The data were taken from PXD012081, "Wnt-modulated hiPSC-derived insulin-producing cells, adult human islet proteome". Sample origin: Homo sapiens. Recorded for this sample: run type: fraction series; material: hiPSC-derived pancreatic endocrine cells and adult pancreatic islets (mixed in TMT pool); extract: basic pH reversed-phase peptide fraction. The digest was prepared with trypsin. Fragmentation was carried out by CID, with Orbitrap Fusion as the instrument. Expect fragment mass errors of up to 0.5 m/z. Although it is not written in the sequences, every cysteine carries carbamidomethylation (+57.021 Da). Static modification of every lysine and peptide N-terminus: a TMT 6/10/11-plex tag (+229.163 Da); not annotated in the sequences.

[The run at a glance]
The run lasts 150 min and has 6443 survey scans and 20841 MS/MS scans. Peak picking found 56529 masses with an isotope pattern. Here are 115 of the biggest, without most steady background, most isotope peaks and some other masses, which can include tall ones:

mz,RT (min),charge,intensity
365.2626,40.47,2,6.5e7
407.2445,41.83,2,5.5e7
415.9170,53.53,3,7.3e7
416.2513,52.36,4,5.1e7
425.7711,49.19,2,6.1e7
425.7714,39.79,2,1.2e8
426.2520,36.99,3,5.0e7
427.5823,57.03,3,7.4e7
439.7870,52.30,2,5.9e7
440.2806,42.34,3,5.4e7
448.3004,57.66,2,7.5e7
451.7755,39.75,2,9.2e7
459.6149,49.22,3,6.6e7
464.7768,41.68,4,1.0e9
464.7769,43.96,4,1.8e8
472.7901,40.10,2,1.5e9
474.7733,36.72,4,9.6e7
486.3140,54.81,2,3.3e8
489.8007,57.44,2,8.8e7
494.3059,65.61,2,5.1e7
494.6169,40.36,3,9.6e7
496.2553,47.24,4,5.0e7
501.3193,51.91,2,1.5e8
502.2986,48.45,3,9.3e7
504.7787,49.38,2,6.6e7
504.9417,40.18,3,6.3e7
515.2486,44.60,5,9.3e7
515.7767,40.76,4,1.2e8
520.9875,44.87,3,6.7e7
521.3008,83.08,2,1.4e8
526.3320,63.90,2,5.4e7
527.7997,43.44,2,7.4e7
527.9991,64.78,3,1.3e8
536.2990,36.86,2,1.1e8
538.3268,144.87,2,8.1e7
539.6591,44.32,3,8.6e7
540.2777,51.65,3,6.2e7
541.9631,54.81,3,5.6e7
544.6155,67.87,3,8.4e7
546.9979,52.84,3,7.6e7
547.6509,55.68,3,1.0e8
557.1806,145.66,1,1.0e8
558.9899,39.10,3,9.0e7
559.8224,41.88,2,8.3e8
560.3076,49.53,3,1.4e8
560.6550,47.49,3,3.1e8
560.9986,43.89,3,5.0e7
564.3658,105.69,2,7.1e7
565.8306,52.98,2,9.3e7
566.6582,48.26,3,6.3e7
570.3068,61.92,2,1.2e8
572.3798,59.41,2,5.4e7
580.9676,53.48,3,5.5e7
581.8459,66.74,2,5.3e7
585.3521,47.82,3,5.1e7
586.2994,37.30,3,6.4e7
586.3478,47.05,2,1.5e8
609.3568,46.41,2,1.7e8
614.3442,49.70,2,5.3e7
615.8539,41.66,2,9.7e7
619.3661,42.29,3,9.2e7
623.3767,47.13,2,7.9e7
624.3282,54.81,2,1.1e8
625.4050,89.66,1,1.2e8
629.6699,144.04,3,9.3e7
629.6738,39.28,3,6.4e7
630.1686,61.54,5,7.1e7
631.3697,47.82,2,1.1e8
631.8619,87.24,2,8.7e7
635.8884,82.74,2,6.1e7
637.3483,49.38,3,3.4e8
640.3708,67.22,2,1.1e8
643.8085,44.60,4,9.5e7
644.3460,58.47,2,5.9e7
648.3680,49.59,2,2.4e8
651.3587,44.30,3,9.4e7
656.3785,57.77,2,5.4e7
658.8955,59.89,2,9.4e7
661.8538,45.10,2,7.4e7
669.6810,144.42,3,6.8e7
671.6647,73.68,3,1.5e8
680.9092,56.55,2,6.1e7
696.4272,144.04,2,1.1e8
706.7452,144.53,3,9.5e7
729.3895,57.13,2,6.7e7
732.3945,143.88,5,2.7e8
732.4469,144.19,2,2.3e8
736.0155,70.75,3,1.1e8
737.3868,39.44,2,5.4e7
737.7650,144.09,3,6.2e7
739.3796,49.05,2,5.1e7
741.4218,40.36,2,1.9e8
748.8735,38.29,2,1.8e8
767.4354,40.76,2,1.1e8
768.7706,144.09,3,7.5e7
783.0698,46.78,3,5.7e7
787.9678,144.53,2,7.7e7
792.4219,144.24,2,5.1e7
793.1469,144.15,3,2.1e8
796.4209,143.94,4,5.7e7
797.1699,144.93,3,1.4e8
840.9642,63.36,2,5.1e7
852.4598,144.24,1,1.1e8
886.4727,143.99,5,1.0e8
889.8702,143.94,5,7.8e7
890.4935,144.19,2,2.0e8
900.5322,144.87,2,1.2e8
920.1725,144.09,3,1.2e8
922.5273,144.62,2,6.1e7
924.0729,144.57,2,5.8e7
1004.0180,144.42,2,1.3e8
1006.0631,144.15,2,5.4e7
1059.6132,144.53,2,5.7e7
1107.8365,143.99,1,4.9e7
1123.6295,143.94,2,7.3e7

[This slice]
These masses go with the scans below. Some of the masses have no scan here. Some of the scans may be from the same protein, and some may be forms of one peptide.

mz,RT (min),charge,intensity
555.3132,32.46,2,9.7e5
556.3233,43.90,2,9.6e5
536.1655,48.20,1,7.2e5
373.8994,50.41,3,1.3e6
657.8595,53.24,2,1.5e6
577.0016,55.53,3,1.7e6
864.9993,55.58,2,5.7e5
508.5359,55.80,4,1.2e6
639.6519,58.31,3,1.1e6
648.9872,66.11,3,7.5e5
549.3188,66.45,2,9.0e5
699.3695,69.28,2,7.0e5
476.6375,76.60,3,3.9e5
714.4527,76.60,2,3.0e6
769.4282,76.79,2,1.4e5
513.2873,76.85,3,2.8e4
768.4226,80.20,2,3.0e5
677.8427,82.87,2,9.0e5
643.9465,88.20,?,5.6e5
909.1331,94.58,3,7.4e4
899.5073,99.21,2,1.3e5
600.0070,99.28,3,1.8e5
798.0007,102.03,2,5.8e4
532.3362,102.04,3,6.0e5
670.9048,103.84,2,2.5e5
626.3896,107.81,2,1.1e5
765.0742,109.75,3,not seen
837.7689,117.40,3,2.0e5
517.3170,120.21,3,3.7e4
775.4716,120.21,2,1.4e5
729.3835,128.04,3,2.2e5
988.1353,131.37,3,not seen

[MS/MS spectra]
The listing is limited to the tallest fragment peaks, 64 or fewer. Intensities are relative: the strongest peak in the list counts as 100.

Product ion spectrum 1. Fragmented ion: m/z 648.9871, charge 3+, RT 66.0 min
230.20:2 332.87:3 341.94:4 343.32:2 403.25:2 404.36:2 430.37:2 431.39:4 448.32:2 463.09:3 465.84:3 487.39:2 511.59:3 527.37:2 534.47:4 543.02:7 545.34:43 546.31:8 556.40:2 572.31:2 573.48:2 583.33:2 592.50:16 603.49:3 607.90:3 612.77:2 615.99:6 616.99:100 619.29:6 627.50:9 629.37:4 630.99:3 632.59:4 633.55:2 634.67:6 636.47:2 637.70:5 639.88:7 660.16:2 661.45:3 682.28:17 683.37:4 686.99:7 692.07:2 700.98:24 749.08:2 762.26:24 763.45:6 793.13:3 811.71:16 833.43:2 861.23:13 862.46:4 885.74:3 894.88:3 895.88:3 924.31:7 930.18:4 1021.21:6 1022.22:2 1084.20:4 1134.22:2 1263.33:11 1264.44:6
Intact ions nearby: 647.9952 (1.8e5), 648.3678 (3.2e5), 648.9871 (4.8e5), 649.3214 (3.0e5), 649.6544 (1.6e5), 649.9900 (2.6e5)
Fragment ions:
545.34,y5
682.28,y6 +H
924.31,y8 +LE
592.50,y10++ +VC
762.26,b5
861.23,b6 +V
1021.21,b7 +C
1263.33,b9 +LE
700.98,b10++ +H
885.74,b14++
546.31,y5 M+1
683.37,y6 M+1
763.45,b5 M+1
1022.22,b7 M+1
1264.44,b9 M+1
Leading candidate: LSGCDVCLEHPSVSR - 99%

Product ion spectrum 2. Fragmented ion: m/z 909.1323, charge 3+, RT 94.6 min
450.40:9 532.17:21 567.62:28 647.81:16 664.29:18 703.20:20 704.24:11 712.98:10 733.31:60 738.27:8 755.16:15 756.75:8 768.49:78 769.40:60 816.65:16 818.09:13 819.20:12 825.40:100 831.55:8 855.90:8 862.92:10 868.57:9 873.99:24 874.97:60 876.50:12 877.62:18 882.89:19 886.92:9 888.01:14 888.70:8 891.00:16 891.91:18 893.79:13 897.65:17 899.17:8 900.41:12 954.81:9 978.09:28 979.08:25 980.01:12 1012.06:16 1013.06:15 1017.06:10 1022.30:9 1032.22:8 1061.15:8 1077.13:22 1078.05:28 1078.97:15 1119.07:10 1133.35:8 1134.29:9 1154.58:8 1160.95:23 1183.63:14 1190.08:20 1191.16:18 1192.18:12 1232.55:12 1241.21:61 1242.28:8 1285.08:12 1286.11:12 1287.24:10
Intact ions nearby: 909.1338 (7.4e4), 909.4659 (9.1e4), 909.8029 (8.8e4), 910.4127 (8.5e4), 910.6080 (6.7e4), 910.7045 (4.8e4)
Fragment ions:
703.20,y6
818.09,y7 +D
978.09,y8 +C
1077.13,y9 +V
899.17,b4
1133.35,b6 +YA
733.31,b9++ +CGN
768.49,b10++ +A
825.40,b11++ +L
874.97,b12++ +V
1012.06,b14++ +CD
704.24,y6 M+1
Leading candidate: KALQYACGNALVCDNVEDAR - 99%

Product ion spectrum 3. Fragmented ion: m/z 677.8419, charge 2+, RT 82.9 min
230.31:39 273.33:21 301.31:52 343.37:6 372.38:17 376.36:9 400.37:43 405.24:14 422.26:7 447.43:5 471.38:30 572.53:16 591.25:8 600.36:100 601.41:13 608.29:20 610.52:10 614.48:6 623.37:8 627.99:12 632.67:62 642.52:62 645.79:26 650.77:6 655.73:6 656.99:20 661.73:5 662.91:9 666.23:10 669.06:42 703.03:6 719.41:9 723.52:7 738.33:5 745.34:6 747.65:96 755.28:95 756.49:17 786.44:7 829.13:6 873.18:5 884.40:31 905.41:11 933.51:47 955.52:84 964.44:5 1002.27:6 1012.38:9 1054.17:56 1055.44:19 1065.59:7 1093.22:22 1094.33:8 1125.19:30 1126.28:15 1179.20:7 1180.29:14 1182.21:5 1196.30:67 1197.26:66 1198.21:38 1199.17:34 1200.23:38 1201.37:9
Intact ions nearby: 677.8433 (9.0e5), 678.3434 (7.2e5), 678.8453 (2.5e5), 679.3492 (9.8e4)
Fragment ions:
422.26,y3 +CSR
608.29,y4 +W
755.28,y5 +F
884.40,y6 +E
955.52,y7 +A
1054.17,y8 +V
301.31,b1 +A
400.37,b2 +V
471.38,b3 +A
600.36,b4 +E
747.65,b5 +F
933.51,b6 +W
405.24,y3-NH3
591.25,y4-NH3
738.33,y5-NH3
273.33,a1
372.38,a2
719.41,a5
1065.59,a7
669.06,parent-H2O++
601.41,b4 M+1
Leading candidate: AVAEFWCSR - 99%

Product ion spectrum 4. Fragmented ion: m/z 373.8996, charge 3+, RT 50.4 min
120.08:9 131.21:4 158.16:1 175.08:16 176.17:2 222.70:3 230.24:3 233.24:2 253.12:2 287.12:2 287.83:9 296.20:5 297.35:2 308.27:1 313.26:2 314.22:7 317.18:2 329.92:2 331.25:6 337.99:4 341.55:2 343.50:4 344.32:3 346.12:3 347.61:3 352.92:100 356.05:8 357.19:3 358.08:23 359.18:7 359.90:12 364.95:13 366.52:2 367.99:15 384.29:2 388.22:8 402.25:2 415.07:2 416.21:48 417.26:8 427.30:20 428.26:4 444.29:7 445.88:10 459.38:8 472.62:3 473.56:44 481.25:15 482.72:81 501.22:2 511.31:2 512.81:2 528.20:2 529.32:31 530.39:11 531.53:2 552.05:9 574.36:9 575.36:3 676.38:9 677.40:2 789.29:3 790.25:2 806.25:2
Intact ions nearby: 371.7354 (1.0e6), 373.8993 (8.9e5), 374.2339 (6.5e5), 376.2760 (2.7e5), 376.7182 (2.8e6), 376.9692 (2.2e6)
Fragment ions:
175.08,y1 +R
331.25,y2 +R
444.29,y3 +L
222.70,y3++
296.20,y4++ +F
352.92,y5++ +L
287.12,b1 +G
416.21,b2 +E
529.32,b3 +L
676.38,b4 +F
789.29,b5 +L
473.56,b6++ +R
314.22,y2-NH3
427.30,y3-NH3
574.36,y4-NH3
511.31,b3-H2O
388.22,a2
367.99,parent-H2O+++
120.08,F immonium
428.26,y3-NH3 M+1
530.39,b3 M+1
575.36,y4-NH3 M+1
677.40,b4 M+1
Leading candidate: GELFLRR - 99%

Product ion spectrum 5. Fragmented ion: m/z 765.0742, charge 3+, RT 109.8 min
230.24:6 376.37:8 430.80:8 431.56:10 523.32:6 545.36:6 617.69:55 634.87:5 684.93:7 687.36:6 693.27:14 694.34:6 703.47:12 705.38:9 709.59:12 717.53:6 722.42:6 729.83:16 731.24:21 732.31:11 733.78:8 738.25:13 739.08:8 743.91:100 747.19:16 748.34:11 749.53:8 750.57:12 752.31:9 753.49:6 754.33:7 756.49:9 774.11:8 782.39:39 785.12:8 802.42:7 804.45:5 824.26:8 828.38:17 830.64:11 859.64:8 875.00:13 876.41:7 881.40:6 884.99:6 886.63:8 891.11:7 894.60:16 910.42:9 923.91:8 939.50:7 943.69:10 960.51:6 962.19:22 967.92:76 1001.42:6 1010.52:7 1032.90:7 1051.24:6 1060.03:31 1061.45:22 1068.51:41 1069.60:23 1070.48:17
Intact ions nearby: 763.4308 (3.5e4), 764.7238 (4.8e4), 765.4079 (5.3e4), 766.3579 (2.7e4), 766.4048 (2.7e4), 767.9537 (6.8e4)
Fragment ions:
747.19,y7
876.41,y8 +E
617.69,y9++ +K
782.39,y12++ +TLD
875.00,y14++ +AD
939.50,y15++ +E
709.59,b8++
774.11,b9++ +E
802.42,b10++ +G
1010.52,b14++
1060.03,b15++ +V
1001.42,b14-H2O++
731.24,b4 or y11++
Leading candidate: WEADTLDKEGLSESVR - 99%

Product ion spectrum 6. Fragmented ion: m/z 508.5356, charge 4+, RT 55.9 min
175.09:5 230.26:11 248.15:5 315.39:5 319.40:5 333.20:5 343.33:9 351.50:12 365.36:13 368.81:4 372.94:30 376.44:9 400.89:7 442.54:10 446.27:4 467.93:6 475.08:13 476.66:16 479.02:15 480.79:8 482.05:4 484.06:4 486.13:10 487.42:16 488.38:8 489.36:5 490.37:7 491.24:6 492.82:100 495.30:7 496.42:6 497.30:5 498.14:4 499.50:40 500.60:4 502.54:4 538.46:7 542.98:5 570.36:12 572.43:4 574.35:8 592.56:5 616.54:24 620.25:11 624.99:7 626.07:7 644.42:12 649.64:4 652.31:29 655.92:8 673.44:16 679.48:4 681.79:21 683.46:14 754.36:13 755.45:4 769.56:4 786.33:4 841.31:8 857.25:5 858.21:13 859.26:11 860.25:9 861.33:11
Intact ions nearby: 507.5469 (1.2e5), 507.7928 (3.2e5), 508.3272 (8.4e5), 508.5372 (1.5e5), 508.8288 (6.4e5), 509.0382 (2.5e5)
Fragment ions:
175.09,y1 +R
372.94,y4++ +LVK
479.02,y6++ +PD
542.98,y7++ +Q
616.54,y8++ +F
652.31,y9++ +A
499.50,y11+++ +GH
365.36,b5++
538.46,b8++ +AFQ
644.42,b10++ +PD
574.35,b4-H2O
Leading candidate: M[Oxidation]ASGHAFQPDLVKR - 99%

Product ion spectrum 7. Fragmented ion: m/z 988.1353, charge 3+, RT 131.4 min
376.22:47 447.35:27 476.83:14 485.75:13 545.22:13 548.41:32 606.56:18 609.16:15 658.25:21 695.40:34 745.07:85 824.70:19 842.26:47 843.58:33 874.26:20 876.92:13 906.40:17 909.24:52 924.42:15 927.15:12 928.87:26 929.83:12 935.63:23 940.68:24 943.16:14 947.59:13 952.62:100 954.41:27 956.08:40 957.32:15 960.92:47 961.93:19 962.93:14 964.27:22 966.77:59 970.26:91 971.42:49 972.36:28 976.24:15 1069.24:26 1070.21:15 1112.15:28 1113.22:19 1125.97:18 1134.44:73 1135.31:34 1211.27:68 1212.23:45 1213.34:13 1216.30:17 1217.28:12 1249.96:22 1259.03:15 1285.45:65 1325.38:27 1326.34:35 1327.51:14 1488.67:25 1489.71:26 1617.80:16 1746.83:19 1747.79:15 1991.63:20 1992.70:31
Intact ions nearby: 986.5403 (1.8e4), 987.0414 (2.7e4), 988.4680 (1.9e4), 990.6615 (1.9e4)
Fragment ions: none
Leading candidate: not identified

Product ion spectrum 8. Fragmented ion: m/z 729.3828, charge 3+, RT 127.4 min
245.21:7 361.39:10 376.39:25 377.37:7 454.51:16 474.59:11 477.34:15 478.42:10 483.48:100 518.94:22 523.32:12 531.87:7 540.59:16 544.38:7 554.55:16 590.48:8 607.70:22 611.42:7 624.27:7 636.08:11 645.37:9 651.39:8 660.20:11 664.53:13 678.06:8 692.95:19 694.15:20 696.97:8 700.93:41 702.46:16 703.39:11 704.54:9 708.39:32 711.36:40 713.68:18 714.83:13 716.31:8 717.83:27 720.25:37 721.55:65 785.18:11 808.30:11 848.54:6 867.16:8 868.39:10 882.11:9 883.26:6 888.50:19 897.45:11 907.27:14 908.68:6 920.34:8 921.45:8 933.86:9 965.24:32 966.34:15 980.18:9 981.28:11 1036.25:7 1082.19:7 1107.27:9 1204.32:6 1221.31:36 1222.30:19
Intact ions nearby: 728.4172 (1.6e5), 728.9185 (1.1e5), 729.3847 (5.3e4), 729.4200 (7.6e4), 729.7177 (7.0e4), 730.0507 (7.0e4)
Fragment ions:
523.32,y2 +FK
624.27,y3 +T
721.55,y4 +P
868.39,y5 +M[Oxidation]
965.24,y6 +P
483.48,y6++
540.59,y7++ +N
645.37,b4
808.30,b5 +Y
907.27,b6 +V
1036.25,b7 +E
518.94,b7++
1107.27,b8 +A
554.55,b8++
1221.31,b9 +N
611.42,b9++
660.20,b10++ +P
1204.32,b9-NH3
966.34,y6 M+1
1222.30,b9 M+1
Leading candidate: NPGFYVEANPM[Oxidation]PTFK - 99%

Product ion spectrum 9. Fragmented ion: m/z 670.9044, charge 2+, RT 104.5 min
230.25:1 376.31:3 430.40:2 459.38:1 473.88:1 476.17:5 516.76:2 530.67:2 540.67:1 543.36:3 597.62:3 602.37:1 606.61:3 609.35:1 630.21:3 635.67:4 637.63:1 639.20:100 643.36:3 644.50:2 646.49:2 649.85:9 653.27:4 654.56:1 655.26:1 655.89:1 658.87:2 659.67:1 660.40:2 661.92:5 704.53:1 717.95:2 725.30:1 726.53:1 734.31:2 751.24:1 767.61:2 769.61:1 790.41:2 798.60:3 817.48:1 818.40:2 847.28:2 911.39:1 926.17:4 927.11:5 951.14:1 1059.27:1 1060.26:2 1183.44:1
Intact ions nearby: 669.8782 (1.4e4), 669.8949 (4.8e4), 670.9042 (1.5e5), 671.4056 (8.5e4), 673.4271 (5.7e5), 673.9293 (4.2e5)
Fragment ions:
376.31,y1 +K
798.60,y4 +QFM[Oxidation]
543.36,b3 +SLI
818.40,b5 +QF
643.36,a4
661.92,parent-H2O++
Leading candidate: SLIQFM[Oxidation]K - 90%

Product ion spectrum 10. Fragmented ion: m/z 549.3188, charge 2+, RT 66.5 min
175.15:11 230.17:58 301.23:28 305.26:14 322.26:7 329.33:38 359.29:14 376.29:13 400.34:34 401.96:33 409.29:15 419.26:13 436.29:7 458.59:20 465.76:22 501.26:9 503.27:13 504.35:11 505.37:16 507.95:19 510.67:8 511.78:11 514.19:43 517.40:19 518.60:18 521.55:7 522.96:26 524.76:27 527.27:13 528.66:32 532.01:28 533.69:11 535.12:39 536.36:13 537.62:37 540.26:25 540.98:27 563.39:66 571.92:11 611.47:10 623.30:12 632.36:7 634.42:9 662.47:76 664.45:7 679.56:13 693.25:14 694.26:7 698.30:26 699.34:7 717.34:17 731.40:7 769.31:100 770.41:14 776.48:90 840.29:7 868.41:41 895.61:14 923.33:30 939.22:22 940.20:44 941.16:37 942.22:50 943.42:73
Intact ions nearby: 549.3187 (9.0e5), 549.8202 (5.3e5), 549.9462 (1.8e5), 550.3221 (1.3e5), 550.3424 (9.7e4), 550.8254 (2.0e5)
Fragment ions:
175.15,y1 +R
322.26,y2 +F
436.29,y3 +N
535.12,y4 +V
698.30,y5 +Y
769.31,y6 +A
329.33,b1 +V
400.34,b2 +A
563.39,b3 +Y
662.47,b4 +V
776.48,b5 +N
305.26,y2-NH3
419.26,y3-NH3
301.23,a1
540.26,parent-H2O++
699.34,y5 M+1
770.41,y6 M+1
Leading candidate: VAYVNFR - 99%

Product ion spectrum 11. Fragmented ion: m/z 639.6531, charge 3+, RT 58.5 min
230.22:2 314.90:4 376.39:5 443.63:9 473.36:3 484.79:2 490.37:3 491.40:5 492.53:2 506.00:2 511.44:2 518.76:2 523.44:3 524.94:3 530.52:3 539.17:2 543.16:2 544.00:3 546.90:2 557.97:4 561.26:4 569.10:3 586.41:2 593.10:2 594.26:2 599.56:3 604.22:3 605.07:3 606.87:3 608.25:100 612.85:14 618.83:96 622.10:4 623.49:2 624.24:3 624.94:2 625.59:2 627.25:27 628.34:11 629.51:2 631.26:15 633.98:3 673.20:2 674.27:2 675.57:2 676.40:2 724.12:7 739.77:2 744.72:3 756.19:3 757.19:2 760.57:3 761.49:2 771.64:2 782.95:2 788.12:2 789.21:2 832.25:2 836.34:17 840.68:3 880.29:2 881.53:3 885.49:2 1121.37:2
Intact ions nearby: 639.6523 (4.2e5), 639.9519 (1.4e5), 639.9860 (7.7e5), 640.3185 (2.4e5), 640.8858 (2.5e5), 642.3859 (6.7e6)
Fragment ions:
376.39,y1 +K
491.40,y2 +D
490.37,y6++
771.64,b11++
473.36,y2-H2O
492.53,y2 M+1
Leading candidate: IACYSNM[Oxidation]GFHDK - 90%

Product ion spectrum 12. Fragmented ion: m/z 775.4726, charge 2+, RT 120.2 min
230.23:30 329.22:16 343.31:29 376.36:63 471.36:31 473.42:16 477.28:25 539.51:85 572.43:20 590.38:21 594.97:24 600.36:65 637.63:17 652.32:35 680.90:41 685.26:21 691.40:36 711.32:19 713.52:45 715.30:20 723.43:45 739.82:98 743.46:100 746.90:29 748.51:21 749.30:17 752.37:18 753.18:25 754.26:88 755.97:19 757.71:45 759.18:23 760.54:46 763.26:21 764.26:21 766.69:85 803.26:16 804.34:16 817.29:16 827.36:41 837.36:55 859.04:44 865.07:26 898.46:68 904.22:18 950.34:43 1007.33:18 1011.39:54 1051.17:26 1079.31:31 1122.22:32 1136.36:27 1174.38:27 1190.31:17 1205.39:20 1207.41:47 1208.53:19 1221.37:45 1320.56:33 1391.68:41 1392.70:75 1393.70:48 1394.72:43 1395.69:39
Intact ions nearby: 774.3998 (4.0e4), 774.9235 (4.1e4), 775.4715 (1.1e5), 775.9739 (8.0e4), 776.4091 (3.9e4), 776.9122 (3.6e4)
Fragment ions:
376.36,y1 +K
539.51,y2 +Y
652.32,y3 +I
723.43,y4 +A
837.36,y5 +N
950.34,y6 +L
1079.31,y7 +E
1207.41,y8 +Q
343.31,b1 +I
471.36,b2 +Q
600.36,b3 +E
713.52,b4 +L
827.36,b5 +N
898.46,b6 +A
1011.39,b7 +I
1174.38,b8 +Y
572.43,a3
766.69,parent-H2O++
1208.53,y8 M+1
Leading candidate: IQELNAIYK - 99%

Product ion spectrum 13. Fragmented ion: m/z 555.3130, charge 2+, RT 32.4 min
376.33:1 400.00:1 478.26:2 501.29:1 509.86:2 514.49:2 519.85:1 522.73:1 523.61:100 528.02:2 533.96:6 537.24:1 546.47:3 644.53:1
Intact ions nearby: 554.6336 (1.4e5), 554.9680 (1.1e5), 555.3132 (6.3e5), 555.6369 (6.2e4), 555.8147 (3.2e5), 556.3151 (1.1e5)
Fragment ions: none
Leading candidate: M[Oxidation]VALSTSR - 60%

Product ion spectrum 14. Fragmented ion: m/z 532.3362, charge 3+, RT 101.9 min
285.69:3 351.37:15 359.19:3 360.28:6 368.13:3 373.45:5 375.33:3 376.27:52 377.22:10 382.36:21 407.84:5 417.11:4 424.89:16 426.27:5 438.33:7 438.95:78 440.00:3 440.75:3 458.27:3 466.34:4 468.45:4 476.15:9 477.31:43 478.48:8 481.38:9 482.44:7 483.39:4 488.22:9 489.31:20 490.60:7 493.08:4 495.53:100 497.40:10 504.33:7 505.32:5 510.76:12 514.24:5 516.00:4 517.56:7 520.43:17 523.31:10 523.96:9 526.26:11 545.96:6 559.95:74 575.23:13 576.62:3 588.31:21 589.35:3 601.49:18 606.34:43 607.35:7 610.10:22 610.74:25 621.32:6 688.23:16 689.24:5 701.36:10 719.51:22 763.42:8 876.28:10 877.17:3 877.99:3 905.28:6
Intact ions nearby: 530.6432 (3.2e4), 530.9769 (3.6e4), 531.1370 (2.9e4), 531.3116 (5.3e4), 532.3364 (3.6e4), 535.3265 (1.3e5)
Fragment ions:
376.27,y1 +K
477.31,y2 +T
606.34,y3 +E
719.51,y4 +L
466.34,b2 +HV
763.42,b5 +PSL
382.36,b5++
438.95,b6++ +I
495.53,b7++ +L
559.95,b8++ +E
610.74,b9++ +T
588.31,y3-H2O
601.49,b9-H2O++
438.33,a2
377.22,y1 M+1
478.48,y2 M+1
607.35,y3 M+1
Leading candidate: HVPSLILETK - 99%

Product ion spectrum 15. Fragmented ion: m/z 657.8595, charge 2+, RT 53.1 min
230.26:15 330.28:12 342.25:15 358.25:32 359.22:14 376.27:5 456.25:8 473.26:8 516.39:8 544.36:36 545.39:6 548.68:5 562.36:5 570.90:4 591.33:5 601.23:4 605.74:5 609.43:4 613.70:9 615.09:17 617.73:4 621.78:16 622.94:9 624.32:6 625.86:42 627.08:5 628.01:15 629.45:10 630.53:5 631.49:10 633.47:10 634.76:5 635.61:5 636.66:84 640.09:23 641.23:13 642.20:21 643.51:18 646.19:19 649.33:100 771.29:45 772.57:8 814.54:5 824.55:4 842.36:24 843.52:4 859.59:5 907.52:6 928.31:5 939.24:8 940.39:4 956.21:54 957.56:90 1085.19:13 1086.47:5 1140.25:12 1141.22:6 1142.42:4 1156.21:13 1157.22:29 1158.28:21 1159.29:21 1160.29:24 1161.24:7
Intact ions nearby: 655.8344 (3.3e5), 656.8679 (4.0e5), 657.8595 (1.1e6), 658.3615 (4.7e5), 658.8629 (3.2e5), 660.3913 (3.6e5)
Fragment ions:
473.26,y4
771.29,y7 +LNA
957.56,y8 +W
358.25,b1 +Q
842.36,b5
342.25,y3-NH3
456.25,y4-NH3
824.55,b5-H2O
330.28,a1
516.39,a2
629.45,a3
814.54,a5
544.36,y5 or b2
649.33,parent-H2O++
843.52,b5 M+1
Leading candidate: QWLNANPSR - 99%

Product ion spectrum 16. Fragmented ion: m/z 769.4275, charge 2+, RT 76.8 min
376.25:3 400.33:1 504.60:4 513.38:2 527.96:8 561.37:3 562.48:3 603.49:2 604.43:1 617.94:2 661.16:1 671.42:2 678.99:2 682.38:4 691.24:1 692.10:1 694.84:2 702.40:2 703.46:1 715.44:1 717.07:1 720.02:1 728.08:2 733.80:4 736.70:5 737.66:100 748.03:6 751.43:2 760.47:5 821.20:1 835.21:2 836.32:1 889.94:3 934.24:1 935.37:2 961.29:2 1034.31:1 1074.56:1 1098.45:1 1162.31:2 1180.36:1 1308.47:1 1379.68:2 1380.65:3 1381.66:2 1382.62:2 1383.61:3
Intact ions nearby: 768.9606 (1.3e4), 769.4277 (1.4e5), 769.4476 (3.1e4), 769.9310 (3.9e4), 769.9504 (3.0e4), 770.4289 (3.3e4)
Fragment ions:
376.25,y1 +K
760.47,parent-H2O++
Leading candidate: GLLGM[Oxidation]CVGEK - 90%

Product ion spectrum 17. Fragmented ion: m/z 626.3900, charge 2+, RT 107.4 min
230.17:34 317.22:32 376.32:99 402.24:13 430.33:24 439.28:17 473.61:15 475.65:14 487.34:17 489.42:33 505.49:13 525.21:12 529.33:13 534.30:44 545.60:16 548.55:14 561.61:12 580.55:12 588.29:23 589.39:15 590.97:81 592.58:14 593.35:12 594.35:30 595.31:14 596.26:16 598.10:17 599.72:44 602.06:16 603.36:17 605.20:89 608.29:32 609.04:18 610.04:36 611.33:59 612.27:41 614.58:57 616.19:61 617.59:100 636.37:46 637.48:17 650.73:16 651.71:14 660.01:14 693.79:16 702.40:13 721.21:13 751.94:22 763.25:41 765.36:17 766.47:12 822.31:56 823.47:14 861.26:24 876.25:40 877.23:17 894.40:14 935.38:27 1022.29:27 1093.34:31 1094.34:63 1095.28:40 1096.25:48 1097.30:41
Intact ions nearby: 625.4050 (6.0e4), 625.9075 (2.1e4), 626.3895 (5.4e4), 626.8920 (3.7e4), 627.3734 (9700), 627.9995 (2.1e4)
Fragment ions:
376.32,y1 +K
489.42,y2 +I
636.37,y3 +F
765.36,y4 +E
822.31,y5 +G
935.38,y6 +L
317.22,b1 +S
430.33,b2 +L
487.34,b3 +G
616.19,b4 +E
763.25,b5 +F
876.25,b6 +I
598.10,b4-H2O
402.24,a2
617.59,parent-H2O++
637.48,y3 M+1
823.47,y5 M+1
877.23,b6 M+1
Leading candidate: SLGEFIK - 99%

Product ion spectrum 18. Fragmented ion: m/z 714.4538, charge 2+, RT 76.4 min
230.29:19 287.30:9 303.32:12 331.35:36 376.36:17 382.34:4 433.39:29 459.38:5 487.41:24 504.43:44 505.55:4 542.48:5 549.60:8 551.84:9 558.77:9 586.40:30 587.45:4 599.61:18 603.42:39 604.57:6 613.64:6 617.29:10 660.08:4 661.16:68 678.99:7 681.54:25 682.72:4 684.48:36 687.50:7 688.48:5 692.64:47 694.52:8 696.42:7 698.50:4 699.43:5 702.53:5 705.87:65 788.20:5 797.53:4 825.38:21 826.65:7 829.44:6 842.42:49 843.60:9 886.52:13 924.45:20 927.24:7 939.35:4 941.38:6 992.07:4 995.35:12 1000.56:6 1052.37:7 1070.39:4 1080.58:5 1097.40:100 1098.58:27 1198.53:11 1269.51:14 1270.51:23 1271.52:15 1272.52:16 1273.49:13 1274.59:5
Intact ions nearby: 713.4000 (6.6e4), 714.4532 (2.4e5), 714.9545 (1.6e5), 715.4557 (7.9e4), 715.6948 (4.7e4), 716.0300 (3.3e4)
Fragment ions:
376.36,y1 +K
433.39,y2 +G
504.43,y3 +A
603.42,y4 +V
829.44,y6 +II
886.52,y7 +G
1000.56,y8 +N
1097.40,y9 +P
549.60,y9++
331.35,b1 +T
542.48,b3 +PN
599.61,b4 +G
825.38,b6 +II
924.45,b7 +V
487.41,y3-NH3
586.40,y4-NH3
698.50,y5-H2O
699.43,y5-NH3
1080.58,y9-NH3
694.52,b5-H2O
303.32,a1
797.53,a6
705.87,parent-H2O++
505.55,y3 M+1
587.45,y4-NH3 M+1
604.57,y4 M+1
1098.58,y9 M+1
Leading candidate: TPNGIIVAGK - 99%

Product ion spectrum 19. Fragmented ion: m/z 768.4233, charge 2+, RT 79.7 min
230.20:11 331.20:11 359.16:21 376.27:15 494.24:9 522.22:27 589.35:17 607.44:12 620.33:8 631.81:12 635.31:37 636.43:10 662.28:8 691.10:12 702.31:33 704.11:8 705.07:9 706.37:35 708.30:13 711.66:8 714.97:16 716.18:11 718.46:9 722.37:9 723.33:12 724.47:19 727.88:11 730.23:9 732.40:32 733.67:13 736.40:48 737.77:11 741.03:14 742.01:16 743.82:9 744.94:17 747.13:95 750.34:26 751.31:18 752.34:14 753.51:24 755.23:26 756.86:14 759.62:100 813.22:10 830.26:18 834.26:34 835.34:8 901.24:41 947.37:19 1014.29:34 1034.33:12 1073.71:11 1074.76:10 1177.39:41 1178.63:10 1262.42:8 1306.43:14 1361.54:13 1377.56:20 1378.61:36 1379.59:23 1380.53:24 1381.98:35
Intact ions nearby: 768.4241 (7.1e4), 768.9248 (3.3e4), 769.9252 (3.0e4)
Fragment ions:
702.31,y6
830.26,y7 +Q
901.24,y8 +A
1014.29,y9 +L
1177.39,y10 +Y
359.16,b1 +E
522.22,b2 +Y
635.31,b3 +L
706.37,b4 +A
834.26,b5 +Q
947.37,b6 +L
1034.33,b7 +S
1262.42,b9 +NN
1361.54,b10 +V
813.22,y7-NH3
331.20,a1
494.24,a2
589.35,y5 or y10++
759.62,parent-H2O++
636.43,b3 M+1
835.34,b5 M+1
Leading candidate: EYLAQLSNNVR - 99%

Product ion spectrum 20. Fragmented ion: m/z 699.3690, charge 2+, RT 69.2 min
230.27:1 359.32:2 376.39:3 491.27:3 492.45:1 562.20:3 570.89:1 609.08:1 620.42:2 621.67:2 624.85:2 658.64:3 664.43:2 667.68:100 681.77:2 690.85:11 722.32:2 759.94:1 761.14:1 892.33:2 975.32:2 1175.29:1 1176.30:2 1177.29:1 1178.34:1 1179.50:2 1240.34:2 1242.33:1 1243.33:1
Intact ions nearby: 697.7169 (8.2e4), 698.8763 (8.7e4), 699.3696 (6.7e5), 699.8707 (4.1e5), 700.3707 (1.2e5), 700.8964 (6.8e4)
Fragment ions:
376.39,y1 +K
562.20,y2 +W
722.32,y3 +C
Leading candidate: EM[Oxidation]GLCWK - 90%

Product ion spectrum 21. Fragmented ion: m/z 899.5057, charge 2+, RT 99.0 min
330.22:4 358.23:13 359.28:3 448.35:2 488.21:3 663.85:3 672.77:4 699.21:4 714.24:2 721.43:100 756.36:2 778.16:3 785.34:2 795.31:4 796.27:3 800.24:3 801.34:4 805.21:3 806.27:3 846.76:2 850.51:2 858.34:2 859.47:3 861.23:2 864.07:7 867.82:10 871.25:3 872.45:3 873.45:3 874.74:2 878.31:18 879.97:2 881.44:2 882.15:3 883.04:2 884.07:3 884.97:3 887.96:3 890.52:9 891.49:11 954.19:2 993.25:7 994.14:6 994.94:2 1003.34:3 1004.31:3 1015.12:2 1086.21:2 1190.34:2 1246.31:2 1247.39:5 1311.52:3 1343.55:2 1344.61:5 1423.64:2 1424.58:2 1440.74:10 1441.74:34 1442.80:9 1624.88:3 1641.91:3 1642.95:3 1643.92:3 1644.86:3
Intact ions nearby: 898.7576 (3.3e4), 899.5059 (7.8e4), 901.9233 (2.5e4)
Fragment ions:
488.21,y4
795.31,y7 +PPL
1343.55,y13
1440.74,y14 +P
358.23,b1 +Q
805.21,b6
1003.34,b8 +PT
878.31,y8-H2O
1423.64,y14-NH3
330.22,a1
890.52,parent-H2O++
891.49,parent-NH3++
359.28,b1 M+1
1424.58,y14-NH3 M+1
Leading candidate: QPPGPVPTPPLPSER - 98%

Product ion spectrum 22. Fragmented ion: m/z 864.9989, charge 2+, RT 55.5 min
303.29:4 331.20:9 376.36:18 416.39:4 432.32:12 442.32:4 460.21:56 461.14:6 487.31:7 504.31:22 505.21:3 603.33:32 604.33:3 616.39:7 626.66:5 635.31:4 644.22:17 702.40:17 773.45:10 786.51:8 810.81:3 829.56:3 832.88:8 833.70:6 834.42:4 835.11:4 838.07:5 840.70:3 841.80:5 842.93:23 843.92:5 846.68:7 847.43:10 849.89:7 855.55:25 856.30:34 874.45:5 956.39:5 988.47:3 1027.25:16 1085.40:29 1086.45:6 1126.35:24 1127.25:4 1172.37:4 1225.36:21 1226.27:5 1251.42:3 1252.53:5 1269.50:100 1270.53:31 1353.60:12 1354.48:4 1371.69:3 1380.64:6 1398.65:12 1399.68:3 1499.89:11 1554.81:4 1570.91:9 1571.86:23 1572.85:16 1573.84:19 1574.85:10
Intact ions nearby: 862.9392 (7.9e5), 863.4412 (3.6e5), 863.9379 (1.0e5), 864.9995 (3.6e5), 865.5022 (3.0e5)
Fragment ions:
376.36,y1 +K
504.31,y2 +Q
603.33,y3 +V
702.40,y4 +V
773.45,y5 +A
874.45,y6 +T
988.47,y7 +N
1085.40,y8 +P
1172.37,y9 +S
1269.50,y10 +P
635.31,y10++
1398.65,y11 +E
331.20,b1 +T
460.21,b2 +E
644.22,b4 +PS
956.39,b7 +PNT
1027.25,b8 +A
1126.35,b9 +V
1225.36,b10 +V
1353.60,b11 +Q
487.31,y2-NH3
1252.53,y10-NH3
1380.64,y11-H2O
442.32,b2-H2O
303.29,a1
432.32,a2
616.39,a4
856.30,parent-H2O++
461.14,b2 M+1
505.21,y2 M+1
604.33,y3 M+1
1086.45,y8 M+1
1127.25,b9 M+1
1226.27,b10 M+1
1270.53,y10 M+1
1354.48,b11 M+1
1399.68,y11 M+1
Leading candidate: TEPSPNTAVVQK - 99%

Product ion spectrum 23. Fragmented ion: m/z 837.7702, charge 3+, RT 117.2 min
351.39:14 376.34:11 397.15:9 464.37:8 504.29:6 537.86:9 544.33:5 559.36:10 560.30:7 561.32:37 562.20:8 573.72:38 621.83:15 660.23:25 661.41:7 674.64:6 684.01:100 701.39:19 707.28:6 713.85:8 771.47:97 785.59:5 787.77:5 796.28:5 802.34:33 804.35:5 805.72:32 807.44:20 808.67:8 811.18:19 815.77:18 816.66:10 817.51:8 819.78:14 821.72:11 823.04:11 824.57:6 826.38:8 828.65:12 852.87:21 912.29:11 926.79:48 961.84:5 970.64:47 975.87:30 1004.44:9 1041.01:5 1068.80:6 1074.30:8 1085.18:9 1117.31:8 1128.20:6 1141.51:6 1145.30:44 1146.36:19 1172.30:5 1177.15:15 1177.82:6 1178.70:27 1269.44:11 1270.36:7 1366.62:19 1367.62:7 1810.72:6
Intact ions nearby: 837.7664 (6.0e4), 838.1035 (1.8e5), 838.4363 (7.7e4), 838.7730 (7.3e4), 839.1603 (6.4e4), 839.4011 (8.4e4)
Fragment ions:
376.34,y1 +K
504.29,y2 +Q
561.32,y3 +G
660.23,y4 +V
807.44,y5 +F
970.64,y6 +Y
1269.44,y9 +PSD
1366.62,y10 +P
684.01,y10++
1810.72,y14
701.39,b4
351.39,b4++
464.37,b6++ +PE
1074.30,b7 +F
537.86,b7++
1145.30,b8 +A
573.72,b8++
621.83,b9++ +P
713.85,b11++ +PS
771.47,b12++ +D
852.87,b13++ +Y
926.79,b14++ +F
975.87,b15++ +V
1004.44,b16++ +G
1068.80,b17++ +Q
544.33,y3-NH3
562.20,y3 M+1
1146.36,b8 M+1
1270.36,y9 M+1
1367.62,y10 M+1
Leading candidate: AERDPEFAPPSDYFVGQK - 99%

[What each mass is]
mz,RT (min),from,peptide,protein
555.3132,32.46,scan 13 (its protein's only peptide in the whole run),M[Oxidation]VALSTSR (uncertain),"QTRT1, if the peptide is right (rests on one peptide)"
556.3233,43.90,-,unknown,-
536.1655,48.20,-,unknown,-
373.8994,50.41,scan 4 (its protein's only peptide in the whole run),GELFLRR,EIF2B1 (rests on one peptide)
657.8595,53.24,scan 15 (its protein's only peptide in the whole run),QWLNANPSR,INPP5B (rests on one peptide)
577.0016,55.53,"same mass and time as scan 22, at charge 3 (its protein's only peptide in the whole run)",TEPSPNTAVVQK,MBOAT2 (rests on one peptide)
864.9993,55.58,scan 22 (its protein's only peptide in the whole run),TEPSPNTAVVQK,MBOAT2 (rests on one peptide)
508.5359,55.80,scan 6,M[Oxidation]ASGHAFQPDLVKR,AACS
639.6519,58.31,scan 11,IACYSNM[Oxidation]GFHDK,ZC3H7A
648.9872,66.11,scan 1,LSGCDVCLEHPSVSR,SLC4A1AP
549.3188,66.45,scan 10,VAYVNFR,RBM15B
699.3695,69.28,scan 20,EM[Oxidation]GLCWK,CMAS
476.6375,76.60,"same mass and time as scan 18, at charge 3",TPNGIIVAGK,PHKB
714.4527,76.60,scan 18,TPNGIIVAGK,PHKB
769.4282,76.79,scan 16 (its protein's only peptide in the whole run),GLLGM[Oxidation]CVGEK,FKBP9 (rests on one peptide)
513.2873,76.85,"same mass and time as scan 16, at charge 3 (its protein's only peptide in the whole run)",GLLGM[Oxidation]CVGEK,FKBP9 (rests on one peptide)
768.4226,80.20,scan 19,EYLAQLSNNVR,DIPK2A
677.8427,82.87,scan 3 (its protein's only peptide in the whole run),AVAEFWCSR,PGGHG (rests on one peptide)
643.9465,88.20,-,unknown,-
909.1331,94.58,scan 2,KALQYACGNALVCDNVEDAR,SMC1A
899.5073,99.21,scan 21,QPPGPVPTPPLPSER,GIT1
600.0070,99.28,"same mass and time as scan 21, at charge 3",QPPGPVPTPPLPSER,GIT1
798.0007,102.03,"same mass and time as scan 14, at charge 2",HVPSLILETK,AACS
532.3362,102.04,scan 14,HVPSLILETK,AACS
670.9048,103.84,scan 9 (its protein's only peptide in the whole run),SLIQFM[Oxidation]K,CPD (rests on one peptide)
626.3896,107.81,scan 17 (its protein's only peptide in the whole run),SLGEFIK,LAMA2 (rests on one peptide)
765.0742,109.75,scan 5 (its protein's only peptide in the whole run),WEADTLDKEGLSESVR,ULK3 (rests on one peptide)
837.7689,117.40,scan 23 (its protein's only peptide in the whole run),AERDPEFAPPSDYFVGQK,CCDC174 (rests on one peptide)
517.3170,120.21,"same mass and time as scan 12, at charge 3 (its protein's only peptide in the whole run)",IQELNAIYK,MCF2L (rests on one peptide)
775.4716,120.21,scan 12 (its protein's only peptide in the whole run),IQELNAIYK,MCF2L (rests on one peptide)
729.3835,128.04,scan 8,NPGFYVEANPM[Oxidation]PTFK,PLCG1
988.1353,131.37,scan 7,unknown,-

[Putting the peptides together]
- Scans 6 and 14: 2 peptides of Acetoacetyl-CoA synthetase (AACS, Q86V21). These scans cover residues 589-602 and 615-624 of its 672 residues.